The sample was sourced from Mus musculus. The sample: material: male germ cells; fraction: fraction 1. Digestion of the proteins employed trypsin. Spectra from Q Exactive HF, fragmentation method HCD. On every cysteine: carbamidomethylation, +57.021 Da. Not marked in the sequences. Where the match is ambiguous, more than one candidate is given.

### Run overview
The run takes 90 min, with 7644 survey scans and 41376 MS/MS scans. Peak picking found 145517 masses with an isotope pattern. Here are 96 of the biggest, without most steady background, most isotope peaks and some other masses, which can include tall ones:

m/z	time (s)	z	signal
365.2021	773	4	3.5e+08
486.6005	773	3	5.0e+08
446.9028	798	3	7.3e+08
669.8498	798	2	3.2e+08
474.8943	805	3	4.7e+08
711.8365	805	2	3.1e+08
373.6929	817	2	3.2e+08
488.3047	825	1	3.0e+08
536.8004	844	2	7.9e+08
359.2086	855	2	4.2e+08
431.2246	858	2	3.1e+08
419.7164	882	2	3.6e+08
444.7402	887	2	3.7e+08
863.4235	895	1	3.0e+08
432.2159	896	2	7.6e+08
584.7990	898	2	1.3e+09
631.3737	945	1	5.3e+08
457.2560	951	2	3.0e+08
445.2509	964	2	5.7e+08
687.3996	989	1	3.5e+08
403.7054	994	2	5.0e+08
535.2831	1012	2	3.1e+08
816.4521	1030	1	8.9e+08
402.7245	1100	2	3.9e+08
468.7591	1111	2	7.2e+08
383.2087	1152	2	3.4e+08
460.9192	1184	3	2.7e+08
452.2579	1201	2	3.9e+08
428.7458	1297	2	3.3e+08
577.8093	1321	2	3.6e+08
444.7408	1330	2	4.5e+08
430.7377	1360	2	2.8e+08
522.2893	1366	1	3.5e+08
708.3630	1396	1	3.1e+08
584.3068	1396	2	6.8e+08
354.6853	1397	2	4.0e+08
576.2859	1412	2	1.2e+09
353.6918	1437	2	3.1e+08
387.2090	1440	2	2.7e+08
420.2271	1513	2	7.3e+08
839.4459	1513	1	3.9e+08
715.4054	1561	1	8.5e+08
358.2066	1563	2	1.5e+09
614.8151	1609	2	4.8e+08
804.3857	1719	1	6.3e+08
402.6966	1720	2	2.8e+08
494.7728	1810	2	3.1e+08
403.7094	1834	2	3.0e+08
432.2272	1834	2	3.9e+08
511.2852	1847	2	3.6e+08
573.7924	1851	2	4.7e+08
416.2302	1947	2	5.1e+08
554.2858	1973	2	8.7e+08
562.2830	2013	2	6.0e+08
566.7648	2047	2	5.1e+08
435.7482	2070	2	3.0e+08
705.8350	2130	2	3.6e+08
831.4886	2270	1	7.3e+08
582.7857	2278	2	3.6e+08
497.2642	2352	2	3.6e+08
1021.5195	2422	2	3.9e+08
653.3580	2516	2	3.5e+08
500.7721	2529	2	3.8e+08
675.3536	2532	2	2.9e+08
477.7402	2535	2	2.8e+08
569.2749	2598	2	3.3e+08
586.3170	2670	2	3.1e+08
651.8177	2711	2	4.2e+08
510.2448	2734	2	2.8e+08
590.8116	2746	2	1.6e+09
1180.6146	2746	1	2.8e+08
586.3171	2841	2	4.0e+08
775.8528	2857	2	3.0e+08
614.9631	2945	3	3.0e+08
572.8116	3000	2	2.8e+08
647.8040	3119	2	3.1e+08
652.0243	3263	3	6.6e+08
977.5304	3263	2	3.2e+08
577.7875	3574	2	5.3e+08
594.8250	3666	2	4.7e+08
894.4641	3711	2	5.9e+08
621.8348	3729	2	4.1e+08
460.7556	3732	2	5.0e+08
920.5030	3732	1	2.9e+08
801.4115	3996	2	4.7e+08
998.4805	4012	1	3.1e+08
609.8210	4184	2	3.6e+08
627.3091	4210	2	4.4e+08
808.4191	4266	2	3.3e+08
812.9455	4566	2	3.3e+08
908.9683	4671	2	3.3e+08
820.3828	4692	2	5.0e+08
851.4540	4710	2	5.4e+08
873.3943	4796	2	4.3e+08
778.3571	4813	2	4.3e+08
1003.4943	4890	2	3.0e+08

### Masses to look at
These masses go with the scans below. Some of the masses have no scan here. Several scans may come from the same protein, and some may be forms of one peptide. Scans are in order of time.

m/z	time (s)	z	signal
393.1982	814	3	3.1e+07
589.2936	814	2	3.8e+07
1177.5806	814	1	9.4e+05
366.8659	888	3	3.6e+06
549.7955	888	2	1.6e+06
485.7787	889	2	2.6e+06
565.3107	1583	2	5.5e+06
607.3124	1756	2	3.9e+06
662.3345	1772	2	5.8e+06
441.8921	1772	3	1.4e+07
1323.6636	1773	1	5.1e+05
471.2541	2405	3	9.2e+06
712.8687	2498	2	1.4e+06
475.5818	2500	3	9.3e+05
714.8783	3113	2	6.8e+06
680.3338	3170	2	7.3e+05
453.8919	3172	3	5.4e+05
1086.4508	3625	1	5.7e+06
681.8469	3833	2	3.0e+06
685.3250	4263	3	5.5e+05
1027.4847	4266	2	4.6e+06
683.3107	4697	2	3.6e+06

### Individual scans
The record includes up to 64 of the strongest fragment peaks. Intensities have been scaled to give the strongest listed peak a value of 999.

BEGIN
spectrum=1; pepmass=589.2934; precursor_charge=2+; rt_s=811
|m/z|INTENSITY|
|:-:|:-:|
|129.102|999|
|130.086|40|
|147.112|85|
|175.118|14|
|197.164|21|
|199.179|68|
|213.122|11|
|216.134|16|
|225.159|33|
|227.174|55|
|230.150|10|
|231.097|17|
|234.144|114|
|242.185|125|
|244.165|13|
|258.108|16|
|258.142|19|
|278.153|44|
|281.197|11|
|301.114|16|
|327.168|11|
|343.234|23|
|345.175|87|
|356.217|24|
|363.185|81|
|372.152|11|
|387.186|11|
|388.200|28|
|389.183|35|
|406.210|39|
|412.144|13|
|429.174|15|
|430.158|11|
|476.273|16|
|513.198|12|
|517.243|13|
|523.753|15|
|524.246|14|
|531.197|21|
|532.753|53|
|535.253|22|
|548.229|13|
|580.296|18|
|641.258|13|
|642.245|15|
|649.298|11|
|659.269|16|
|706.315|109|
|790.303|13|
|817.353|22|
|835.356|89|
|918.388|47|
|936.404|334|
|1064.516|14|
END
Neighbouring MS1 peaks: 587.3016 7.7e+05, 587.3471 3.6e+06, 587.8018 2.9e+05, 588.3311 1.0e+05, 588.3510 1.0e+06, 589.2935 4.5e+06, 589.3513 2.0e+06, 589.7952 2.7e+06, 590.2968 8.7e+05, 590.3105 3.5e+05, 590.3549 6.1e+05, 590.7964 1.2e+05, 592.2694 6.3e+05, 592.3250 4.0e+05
Plausible peptides:
- LKTEGNEQMK, probability 0.99
Source protein: Small glutamine-rich tetratricopeptide repeat-containing protein alpha (Sgta, Q8BJU0)
Annotated peaks: 129.10 is y(1)-H2O, 130.09 is y(1)-NH3, 147.11 is y(1), 225.16 is b(2)-NH3, 242.19 is b(2), 278.15 is y(2), 301.11 is EGN internal, 343.23 is b(3), 372.15 is NEQ internal, 388.20 is y(3)-H2O, 389.18 is y(3)-NH3, 406.21 is y(3), 429.17 is GNEQ internal, 430.16 is EGNE internal, 517.24 is y(4)-H2O, 523.75 is y(9)-H2O++, 532.75 is y(9)++, 535.25 is y(4), 580.30 is p-H2O++, 649.30 is y(5), 706.32 is y(6), 817.35 is y(7)-H2O, 835.36 is y(7), 918.39 is y(8)-H2O, 936.40 is y(8)

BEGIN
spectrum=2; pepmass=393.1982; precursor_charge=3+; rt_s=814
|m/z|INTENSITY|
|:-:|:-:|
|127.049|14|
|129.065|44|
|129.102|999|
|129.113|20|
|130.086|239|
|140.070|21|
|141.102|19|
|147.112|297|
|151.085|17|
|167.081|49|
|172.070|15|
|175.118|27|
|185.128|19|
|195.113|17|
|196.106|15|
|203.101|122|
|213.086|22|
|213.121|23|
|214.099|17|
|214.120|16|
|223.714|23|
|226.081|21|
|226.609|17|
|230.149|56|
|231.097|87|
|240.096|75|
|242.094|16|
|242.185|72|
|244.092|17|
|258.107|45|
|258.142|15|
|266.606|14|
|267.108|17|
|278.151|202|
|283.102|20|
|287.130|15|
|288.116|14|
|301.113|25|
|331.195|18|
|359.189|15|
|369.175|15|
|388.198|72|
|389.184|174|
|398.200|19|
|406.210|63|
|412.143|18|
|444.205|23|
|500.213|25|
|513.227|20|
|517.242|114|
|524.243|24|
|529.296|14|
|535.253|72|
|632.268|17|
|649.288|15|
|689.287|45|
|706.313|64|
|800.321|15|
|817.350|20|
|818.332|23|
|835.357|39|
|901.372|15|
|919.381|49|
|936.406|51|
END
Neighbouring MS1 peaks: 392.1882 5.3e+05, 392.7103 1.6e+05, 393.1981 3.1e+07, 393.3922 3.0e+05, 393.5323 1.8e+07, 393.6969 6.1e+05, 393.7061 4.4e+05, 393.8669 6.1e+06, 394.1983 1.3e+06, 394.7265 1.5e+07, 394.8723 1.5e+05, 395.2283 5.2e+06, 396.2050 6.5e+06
The same neutral mass as scan 1, at another charge and at about the same time. Recurring here: scan 1's b(2), y(1), y(2), y(3), y(4), y(6), y(7) and y(8).
Plausible peptides:
- LKTEGNEQMK, probability 0.99
Source protein: Small glutamine-rich tetratricopeptide repeat-containing protein alpha (Sgta, Q8BJU0)
Annotated peaks: 129.10 is y(1)-H2O, 130.09 is y(1)-NH3, 147.11 is y(1), 172.07 is GN internal, 203.10 is TE-CO internal, 213.09 is TE-H2O internal, 226.08 is NE-H2O internal, 230.15 is KT internal, 231.10 is TE internal, 240.10 is EQ-H2O internal, 242.19 is b(2), 244.09 is NE internal, 258.11 is EQ internal, 278.15 is y(2), 283.10 is EGN-H2O internal, 288.12 is TEG internal, 301.11 is EGN internal, 359.19 is KTE internal, 388.20 is y(3)-H2O, 389.18 is y(3)-NH3, 406.21 is y(3), 517.24 is y(4)-H2O, 524.24 is y(9)-NH3++, 529.30 is b(5), 535.25 is y(4), 632.27 is y(5)-NH3, 689.29 is y(6)-NH3, 706.31 is y(6), 817.35 is y(7)-H2O, 818.33 is y(7)-NH3, 835.36 is y(7), 919.38 is y(8)-NH3, 936.41 is y(8)

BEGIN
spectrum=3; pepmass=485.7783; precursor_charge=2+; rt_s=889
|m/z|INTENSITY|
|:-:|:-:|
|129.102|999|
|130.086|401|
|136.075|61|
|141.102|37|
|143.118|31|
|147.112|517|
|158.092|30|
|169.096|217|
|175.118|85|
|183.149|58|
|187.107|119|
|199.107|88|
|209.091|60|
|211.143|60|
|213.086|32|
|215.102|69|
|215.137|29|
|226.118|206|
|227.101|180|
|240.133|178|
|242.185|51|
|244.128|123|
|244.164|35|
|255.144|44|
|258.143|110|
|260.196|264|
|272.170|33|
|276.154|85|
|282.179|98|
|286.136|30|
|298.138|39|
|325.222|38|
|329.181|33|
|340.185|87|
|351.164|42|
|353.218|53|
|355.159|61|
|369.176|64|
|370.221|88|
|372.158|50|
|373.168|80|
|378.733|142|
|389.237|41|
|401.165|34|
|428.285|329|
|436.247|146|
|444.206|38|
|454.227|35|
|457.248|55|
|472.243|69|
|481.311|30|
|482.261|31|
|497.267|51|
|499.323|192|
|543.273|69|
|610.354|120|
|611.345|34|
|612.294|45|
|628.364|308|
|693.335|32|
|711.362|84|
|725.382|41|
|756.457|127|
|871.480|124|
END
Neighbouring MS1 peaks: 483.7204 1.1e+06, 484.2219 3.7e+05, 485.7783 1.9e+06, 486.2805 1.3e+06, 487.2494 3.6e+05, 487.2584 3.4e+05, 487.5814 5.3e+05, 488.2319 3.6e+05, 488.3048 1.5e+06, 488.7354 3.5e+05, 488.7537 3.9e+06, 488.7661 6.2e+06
Plausible peptides:
- VDKEAPAIK, probability 0.99
Source protein: Protein kinase C binding protein 1 (Zmynd8, Q80Y82)
Annotated peaks: 129.10 is y(1)-H2O, 130.09 is y(1)-NH3, 141.10 is AP-CO internal, 147.11 is y(1), 169.10 is AP internal, 187.11 is a(2), 215.10 is b(2), 240.13 is APA internal, 242.19 is y(2)-H2O, 244.13 is DK internal, 258.14 is KE internal, 260.20 is y(2), 282.18 is PAI internal, 298.14 is EAP internal, 329.18 is KEA internal, 353.22 is APAI internal, 355.16 is DKE-H2O internal, 369.18 is EAPA internal, 370.22 is y(7)-NH3++, 373.17 is DKE internal, 378.73 is y(7)++, 428.29 is y(4), 436.25 is y(8)++, 444.21 is DKEA internal, 454.23 is b(4)-H2O, 472.24 is b(4), 499.32 is y(5), 543.27 is b(5), 610.35 is y(6)-H2O, 628.36 is y(6), 711.36 is b(7), 756.46 is y(7), 871.48 is y(8)

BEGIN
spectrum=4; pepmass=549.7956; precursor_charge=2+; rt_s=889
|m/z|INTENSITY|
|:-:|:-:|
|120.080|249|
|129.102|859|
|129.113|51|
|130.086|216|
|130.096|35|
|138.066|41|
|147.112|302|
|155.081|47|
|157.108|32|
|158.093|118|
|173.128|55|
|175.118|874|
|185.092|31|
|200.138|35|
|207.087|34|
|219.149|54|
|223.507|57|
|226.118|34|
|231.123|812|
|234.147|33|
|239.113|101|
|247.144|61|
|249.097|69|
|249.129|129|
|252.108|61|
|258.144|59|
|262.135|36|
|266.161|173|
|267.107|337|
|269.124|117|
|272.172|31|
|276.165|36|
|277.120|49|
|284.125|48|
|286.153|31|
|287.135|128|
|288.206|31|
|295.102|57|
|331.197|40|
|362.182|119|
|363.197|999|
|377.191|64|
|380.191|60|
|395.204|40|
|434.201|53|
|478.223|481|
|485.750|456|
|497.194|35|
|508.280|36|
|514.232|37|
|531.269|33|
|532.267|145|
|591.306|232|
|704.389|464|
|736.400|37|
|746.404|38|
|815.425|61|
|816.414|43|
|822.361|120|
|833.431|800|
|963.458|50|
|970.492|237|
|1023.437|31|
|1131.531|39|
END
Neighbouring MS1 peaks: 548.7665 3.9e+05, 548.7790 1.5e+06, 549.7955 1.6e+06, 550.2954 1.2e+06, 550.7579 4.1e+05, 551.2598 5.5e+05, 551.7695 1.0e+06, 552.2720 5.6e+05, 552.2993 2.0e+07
Plausible peptides:
- KHELLN[+0.9840]STR, probability 0.99
Source protein: General transcription factor II-I (Gtf2i, Q9ESZ8)
Annotated peaks: 129.11 is immonium R, 157.11 is y(1)-H2O, 158.09 is y(1)-NH3, 175.12 is y(1), 239.11 is HE-CO internal, 249.10 is HE-H2O internal, 266.16 is b(2), 267.11 is HE internal, 276.17 is y(2), 362.18 is HEL-H2O internal, 363.20 is y(3), 377.19 is b(3)-H2O, 380.19 is HEL internal, 395.20 is b(3), 478.22 is y(4), 485.75 is y(8)++, 508.28 is b(4), 591.31 is y(5), 704.39 is y(6), 736.40 is b(6), 815.43 is y(7)-H2O, 833.43 is y(7), 970.49 is y(8)

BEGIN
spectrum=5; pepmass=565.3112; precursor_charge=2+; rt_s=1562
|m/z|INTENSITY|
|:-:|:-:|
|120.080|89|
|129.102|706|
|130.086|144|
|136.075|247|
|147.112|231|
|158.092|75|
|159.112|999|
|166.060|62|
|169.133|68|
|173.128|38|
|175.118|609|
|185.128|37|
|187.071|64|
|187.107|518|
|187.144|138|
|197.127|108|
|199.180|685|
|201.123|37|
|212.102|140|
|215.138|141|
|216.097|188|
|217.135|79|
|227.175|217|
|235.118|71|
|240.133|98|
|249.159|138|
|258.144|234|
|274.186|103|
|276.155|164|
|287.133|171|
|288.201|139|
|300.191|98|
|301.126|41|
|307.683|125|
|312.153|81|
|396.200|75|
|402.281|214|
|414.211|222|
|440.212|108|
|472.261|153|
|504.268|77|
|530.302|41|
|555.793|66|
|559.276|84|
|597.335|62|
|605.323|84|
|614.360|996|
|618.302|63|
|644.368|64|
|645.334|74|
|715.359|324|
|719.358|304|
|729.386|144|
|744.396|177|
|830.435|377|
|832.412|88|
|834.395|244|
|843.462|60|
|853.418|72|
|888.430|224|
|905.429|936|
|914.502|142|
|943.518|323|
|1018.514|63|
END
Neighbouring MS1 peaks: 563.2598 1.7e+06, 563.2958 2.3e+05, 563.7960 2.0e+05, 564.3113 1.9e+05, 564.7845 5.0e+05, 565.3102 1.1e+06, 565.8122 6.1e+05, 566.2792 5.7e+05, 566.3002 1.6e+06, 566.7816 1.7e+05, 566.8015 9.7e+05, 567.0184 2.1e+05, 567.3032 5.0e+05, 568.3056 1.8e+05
Plausible peptides:
- SVLTDPDKVR, probability 0.99
Source protein: Lysine-specific demethylase 3A (Kdm3a, Q6PCM1)
Annotated peaks: 158.09 is y(1)-NH3, 159.11 is a(2), 175.12 is y(1), 187.11 is b(2), 274.19 is y(2), 300.19 is b(3), 307.68 is y(5)++, 402.28 is y(3), 472.26 is y(8)++, 597.34 is y(5)-NH3, 614.36 is y(5), 729.39 is y(6), 830.44 is y(7), 943.52 is y(8)

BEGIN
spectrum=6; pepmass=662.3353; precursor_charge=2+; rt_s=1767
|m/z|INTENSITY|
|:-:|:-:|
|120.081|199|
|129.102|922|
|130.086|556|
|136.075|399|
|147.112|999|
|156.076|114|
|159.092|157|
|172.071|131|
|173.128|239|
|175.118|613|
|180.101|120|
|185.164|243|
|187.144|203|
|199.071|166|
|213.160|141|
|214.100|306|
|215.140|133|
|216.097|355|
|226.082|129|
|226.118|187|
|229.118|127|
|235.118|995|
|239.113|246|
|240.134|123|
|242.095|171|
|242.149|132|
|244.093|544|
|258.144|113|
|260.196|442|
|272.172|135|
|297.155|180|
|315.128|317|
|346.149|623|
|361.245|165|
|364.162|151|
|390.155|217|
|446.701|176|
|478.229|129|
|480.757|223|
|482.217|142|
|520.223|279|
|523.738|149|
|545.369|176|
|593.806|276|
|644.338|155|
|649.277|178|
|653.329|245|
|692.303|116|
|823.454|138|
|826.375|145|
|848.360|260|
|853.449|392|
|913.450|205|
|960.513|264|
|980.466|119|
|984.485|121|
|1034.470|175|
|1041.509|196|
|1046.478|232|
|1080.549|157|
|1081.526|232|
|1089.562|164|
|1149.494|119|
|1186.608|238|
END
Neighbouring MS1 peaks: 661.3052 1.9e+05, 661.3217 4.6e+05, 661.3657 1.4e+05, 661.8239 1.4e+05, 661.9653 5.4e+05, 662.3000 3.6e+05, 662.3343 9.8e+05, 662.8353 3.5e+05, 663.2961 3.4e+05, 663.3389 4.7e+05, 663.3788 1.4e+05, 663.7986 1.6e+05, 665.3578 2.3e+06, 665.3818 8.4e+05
Plausible peptides:
- HPEHYDLATLK, probability 0.99
Source protein: General transcription factor II-I (Gtf2i, Q9ESZ8)
Annotated peaks: 129.10 is y(1)-H2O, 130.09 is y(1)-NH3, 136.08 is immonium Y, 147.11 is y(1), 187.14 is TL-CO internal, 215.14 is TL internal, 229.12 is DL internal, 235.12 is b(2), 260.20 is y(2), 346.15 is b(3)-H2O, 361.25 is y(3), 364.16 is b(3), 390.16 is b(6)++, 446.70 is b(7)++, 480.76 is y(8)++, 482.22 is b(8)++, 523.74 is b(9)-H2O++, 545.37 is y(5), 593.81 is y(10)++, 653.33 is p-H2O++, 823.45 is y(7), 960.51 is y(8), 1046.48 is b(9)-H2O, 1089.56 is y(9), 1186.61 is y(10)
Another precursor seems to contribute: NEAIQAAHDSVAQEGQCR, 3+, precursor 661.97. Ions: 175.12 is y(1), 244.09 is b(2), 315.13 is b(3), 848.36 is y(7), 1034.47 is y(9), 1149.49 is y(10)

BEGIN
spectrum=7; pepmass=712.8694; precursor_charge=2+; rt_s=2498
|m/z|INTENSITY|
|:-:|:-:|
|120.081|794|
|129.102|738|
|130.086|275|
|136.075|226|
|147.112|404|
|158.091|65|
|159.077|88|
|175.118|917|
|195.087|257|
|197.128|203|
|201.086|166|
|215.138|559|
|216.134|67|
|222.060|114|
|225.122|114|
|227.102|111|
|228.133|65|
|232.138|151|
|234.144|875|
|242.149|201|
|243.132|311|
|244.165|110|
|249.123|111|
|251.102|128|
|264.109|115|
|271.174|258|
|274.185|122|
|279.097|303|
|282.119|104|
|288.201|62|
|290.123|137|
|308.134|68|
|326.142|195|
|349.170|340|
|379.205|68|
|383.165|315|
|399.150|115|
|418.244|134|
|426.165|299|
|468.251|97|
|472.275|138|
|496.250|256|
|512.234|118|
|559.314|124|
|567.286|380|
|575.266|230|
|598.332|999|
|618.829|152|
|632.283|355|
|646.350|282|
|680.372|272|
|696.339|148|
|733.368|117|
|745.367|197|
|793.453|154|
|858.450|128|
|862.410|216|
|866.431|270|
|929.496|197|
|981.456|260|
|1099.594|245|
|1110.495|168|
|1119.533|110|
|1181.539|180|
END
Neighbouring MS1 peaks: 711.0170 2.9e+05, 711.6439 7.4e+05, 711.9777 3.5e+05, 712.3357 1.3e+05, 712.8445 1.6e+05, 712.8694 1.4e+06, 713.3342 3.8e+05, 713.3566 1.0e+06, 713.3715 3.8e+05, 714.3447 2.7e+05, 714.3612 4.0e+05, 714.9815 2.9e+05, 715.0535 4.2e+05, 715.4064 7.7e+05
Plausible peptides:
- STHGLAILGPEN[+0.9840]SK, probability 0.99
Source protein: Presequence protease, mitochondrial (Pitrm1, Q8K411)
Annotated peaks: 129.10 is y(1)-H2O, 130.09 is y(1)-NH3, 147.11 is y(1), 216.13 is y(2)-H2O, 234.14 is y(2), 242.15 is GLA internal, 308.13 is b(3)-H2O, 326.14 is b(3), 349.17 is y(3), 379.21 is HGLA internal, 383.17 is b(4), 399.15 is GPEN[+0.9840] internal, 468.25 is a(5), 496.25 is b(5), 567.29 is b(6), 575.27 is y(5), 618.83 is y(12)++, 632.28 is y(6), 680.37 is b(7), 745.37 is y(7), 793.45 is b(8), 858.45 is y(8), 929.50 is y(9), 1099.59 is y(11)

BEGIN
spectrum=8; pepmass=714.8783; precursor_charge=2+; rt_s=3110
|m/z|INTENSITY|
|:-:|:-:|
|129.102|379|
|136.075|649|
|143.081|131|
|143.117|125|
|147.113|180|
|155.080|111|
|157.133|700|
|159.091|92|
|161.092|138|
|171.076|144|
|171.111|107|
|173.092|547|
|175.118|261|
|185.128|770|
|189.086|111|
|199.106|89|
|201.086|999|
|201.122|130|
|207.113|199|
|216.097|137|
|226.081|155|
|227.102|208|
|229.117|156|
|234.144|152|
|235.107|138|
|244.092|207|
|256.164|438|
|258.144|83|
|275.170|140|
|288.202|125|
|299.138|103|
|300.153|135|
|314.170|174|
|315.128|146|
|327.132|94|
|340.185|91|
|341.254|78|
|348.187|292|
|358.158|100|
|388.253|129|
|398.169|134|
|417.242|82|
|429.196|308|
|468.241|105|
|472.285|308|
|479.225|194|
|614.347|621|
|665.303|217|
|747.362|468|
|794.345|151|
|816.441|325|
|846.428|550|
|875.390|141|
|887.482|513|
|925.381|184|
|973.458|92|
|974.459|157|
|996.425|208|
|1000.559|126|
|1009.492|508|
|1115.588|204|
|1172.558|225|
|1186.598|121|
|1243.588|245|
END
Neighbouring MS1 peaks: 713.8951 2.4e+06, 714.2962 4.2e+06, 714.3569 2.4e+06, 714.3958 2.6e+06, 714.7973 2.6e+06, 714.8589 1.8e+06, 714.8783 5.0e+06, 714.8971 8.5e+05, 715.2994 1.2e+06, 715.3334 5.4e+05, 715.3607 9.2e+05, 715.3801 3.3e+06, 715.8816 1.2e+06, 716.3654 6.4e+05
Plausible peptides:
- AELDIATTPELQK, probability 0.99
Source protein: Lysine-specific demethylase 3A (Kdm3a, Q6PCM1)
Annotated peaks: 129.10 is y(1)-H2O, 147.11 is y(1), 173.09 is a(2), 201.09 is b(2), 258.14 is y(2)-NH3, 275.17 is y(2), 300.15 is DIA internal, 314.17 is b(3), 340.19 is PEL internal, 358.16 is ELD internal, 388.25 is y(3), 429.20 is b(4), 468.24 is PELQ internal, 614.35 is y(5), 816.44 is y(7), 887.48 is y(8), 1000.56 is y(9), 1115.59 is y(10)
Another precursor seems to contribute: STNEAMEWMNSK, 2+, precursor 714.30. Ions: 189.09 is b(2), 234.14 is y(2), 348.19 is y(3), 479.23 is y(4), 665.30 is y(5), 794.35 is y(6), 925.38 is y(7), 996.43 is y(8)

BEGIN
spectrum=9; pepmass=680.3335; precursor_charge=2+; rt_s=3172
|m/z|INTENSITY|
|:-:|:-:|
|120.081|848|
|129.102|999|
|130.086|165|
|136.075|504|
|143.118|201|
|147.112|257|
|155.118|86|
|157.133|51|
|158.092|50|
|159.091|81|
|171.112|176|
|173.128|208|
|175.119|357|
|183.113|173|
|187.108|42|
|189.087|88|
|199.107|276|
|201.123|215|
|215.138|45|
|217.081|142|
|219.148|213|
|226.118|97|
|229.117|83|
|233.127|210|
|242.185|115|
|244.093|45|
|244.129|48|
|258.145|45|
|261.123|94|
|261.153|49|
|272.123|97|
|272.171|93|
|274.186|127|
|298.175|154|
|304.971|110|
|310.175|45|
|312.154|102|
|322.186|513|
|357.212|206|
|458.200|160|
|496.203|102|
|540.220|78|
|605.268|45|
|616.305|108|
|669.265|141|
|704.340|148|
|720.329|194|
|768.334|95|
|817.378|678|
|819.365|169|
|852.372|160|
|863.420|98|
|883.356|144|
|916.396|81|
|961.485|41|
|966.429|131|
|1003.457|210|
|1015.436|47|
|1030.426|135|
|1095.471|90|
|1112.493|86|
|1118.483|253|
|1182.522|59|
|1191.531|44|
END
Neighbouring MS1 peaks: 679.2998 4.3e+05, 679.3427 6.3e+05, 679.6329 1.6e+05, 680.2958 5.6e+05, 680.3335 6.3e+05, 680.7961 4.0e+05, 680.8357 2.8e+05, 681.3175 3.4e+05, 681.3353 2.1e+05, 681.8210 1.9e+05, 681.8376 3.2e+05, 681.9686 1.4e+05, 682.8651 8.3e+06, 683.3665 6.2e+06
Plausible peptides:
- LKDWPPGEDFR, probability 0.98
Source protein: Lysine-specific demethylase 3A (Kdm3a, Q6PCM1) (or a close relative)
Annotated peaks: 120.08 is immonium F, 158.09 is y(1)-NH3, 159.09 is immonium W, 175.12 is y(1), 242.19 is b(2), 322.19 is y(2), 357.21 is b(3), 496.20 is PPGED internal, 605.27 is y(5)-H2O, 720.33 is y(6), 817.38 is y(7), 1003.46 is y(8), 1118.48 is y(9)
Another precursor seems to contribute: LSEFDVEM[+15.9949]SMR, 2+, precursor 680.30. Ions: 201.12 is b(2), 669.27 is y(5), 768.33 is y(6), 883.36 is y(7), 1030.43 is y(8)

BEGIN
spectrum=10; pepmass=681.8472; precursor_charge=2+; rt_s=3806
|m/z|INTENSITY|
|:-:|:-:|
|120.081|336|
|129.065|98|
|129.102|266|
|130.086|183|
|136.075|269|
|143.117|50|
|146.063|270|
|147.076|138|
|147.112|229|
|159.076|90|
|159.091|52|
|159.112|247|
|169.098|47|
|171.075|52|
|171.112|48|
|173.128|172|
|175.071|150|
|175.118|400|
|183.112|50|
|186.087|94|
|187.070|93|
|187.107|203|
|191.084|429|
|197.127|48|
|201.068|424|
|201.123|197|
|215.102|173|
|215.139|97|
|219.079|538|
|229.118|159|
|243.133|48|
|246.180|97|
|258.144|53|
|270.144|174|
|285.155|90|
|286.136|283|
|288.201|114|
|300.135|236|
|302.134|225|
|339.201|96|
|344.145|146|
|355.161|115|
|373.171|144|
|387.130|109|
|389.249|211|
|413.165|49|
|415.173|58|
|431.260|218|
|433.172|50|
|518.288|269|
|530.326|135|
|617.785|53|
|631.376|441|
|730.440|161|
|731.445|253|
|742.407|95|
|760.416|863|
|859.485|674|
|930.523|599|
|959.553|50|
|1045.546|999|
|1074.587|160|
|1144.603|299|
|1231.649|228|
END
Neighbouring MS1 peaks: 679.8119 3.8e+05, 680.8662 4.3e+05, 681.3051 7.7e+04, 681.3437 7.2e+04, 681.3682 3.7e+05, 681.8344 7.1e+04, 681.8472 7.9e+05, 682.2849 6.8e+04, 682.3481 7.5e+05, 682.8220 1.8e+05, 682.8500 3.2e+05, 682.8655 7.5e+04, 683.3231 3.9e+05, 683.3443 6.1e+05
Plausible peptides:
- MSVDAVEIETLR, probability 0.99
Source protein: General transcription factor II-I (Gtf2i, Q9ESZ8)
Annotated peaks: 143.12 is AV-CO internal, 159.08 is DA-CO internal, 159.11 is SV-CO internal, 169.10 is SV-H2O internal, 171.11 is AV internal, 175.12 is y(1), 187.07 is DA internal, 187.11 is SV internal, 191.08 is a(2), 197.13 is TL-H2O internal, 201.07 is b(2)-H2O, 201.12 is VE-CO internal, 215.10 is VD internal, 215.14 is TL internal, 219.08 is b(2), 229.12 is VE internal, 243.13 is EI internal, 286.14 is VDA internal, 288.20 is y(2), 300.14 is b(3)-H2O, 302.13 is SVD internal, 373.17 is SVDA internal, 389.25 is y(3), 433.17 is b(4), 518.29 is y(4), 631.38 is y(5), 742.41 is y(6)-H2O, 760.42 is y(6), 859.49 is y(7), 930.52 is y(8), 1045.55 is y(9), 1231.65 is y(11)

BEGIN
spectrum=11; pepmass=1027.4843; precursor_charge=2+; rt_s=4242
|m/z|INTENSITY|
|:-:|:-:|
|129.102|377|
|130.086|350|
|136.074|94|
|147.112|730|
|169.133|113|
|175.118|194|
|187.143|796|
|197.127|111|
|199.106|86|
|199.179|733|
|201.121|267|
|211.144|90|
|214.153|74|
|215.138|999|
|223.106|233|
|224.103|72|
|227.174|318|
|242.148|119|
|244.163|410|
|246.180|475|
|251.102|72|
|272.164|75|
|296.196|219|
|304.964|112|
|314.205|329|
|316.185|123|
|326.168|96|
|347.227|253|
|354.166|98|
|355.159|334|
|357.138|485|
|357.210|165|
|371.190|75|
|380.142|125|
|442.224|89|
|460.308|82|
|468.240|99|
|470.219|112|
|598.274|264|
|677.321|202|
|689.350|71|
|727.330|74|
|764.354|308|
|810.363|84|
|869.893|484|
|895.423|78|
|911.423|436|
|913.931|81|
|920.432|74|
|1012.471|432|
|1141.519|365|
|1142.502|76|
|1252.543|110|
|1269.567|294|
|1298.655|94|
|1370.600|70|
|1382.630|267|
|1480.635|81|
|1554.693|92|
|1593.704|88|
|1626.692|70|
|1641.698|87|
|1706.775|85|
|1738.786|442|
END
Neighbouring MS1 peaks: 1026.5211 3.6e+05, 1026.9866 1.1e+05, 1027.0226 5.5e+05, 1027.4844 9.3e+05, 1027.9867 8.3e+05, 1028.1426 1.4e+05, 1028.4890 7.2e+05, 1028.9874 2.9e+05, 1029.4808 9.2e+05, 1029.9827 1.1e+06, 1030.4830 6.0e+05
Plausible peptides:
- TLTPSGDLQETFSGMDQVK, probability 0.99
Source protein: Presequence protease, mitochondrial (Pitrm1, Q8K411)
Annotated peaks: 129.10 is y(1)-H2O, 130.09 is y(1)-NH3, 147.11 is y(1), 187.14 is a(2), 197.13 is b(2)-H2O, 199.11 is TP internal, 214.15 is LQ-CO internal, 215.14 is b(2), 242.15 is LQ internal, 246.18 is y(2), 316.19 is b(3), 357.14 is PSGD internal, 357.21 is y(3)-NH3, 371.19 is LQE internal, 470.22 is PSGDL internal, 677.32 is y(6), 764.35 is y(7), 869.89 is y(16)++, 911.42 is y(8), 1012.47 is y(9), 1141.52 is y(10), 1252.54 is y(11)-NH3, 1269.57 is y(11), 1554.69 is y(14), 1738.79 is y(16)

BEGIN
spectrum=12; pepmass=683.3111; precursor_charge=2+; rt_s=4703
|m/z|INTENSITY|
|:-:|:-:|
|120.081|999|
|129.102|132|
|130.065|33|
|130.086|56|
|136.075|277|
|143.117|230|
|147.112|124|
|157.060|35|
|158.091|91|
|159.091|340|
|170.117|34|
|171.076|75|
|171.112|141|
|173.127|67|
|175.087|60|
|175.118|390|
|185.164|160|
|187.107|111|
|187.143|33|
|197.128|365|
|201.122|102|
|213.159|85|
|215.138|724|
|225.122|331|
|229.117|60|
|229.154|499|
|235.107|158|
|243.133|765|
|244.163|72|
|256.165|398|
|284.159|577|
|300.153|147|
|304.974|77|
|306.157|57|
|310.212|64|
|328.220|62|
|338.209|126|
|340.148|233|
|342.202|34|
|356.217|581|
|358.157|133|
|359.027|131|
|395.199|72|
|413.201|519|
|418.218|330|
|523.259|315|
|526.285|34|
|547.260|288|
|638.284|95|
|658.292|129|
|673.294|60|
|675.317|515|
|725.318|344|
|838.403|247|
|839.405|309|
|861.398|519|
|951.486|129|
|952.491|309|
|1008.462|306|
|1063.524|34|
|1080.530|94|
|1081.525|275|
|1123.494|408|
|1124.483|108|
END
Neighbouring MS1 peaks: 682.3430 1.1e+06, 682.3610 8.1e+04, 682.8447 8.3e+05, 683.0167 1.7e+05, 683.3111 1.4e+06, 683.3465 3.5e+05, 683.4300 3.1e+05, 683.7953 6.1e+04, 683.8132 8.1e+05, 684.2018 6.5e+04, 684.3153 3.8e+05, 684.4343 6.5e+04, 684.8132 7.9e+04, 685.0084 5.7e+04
Plausible peptides:
- ELDFWQEGWR, probability 0.99
Source protein: Presequence protease, mitochondrial (Pitrm1, Q8K411)
Annotated peaks: 120.08 is immonium F, 158.09 is y(1)-NH3, 159.09 is immonium W, 175.12 is y(1), 201.12 is LD-CO internal, 215.14 is a(2), 225.12 is b(2)-H2O, 229.12 is LD internal, 243.13 is b(2), 340.15 is b(3)-H2O, 358.16 is b(3), 418.22 is y(3), 547.26 is y(4), 658.29 is y(5)-NH3, 673.29 is b(5)-H2O, 675.32 is y(5), 861.40 is y(6), 1008.46 is y(7), 1123.49 is y(8)

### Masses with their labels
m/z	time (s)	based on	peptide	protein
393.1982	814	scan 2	LKTEGNEQMK	Sgta
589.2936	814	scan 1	LKTEGNEQMK	Sgta
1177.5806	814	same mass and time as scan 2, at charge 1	LKTEGNEQMK	Sgta
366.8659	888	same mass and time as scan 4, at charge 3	KHELLN[+0.9840]STR	Gtf2i
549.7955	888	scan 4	KHELLN[+0.9840]STR	Gtf2i
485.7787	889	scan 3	VDKEAPAIK	Zmynd8
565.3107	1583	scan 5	SVLTDPDKVR	Kdm3a
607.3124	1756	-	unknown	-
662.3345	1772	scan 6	HPEHYDLATLK	Gtf2i
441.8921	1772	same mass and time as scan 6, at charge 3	HPEHYDLATLK	Gtf2i
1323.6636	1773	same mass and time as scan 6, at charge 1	HPEHYDLATLK	Gtf2i
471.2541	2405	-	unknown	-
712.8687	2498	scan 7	STHGLAILGPEN[+0.9840]SK	Pitrm1
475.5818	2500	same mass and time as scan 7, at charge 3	STHGLAILGPEN[+0.9840]SK	Pitrm1
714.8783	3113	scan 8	AELDIATTPELQK	Kdm3a
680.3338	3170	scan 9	LKDWPPGEDFR	Kdm3a (or a close relative)
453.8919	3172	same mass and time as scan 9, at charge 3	LKDWPPGEDFR	Kdm3a (or a close relative)
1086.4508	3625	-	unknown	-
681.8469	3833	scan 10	MSVDAVEIETLR	Gtf2i
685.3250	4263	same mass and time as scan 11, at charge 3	TLTPSGDLQETFSGMDQVK	Pitrm1
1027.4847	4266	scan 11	TLTPSGDLQETFSGMDQVK	Pitrm1
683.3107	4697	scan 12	ELDFWQEGWR	Pitrm1

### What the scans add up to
- Scans 4, 6 and 10: 3 peptides of General transcription factor II-I (Gtf2i, Q9ESZ8). These scans cover residues 102-113, 161-171 and 435-443 of its 998 residues.
- Scans 5, 8 and 9: 3 peptides of Lysine-specific demethylase 3A (Kdm3a, Q6PCM1). These scans cover residues 427-439, 512-521 and 1047-1057 of its 1323 residues. 1 of the peptides could also come from a close relative.
- Scans 7, 11 and 12: 3 peptides of Presequence protease, mitochondrial (Pitrm1, Q8K411). These scans cover residues 174-183, 729-747 and 1013-1026 of its 1036 residues.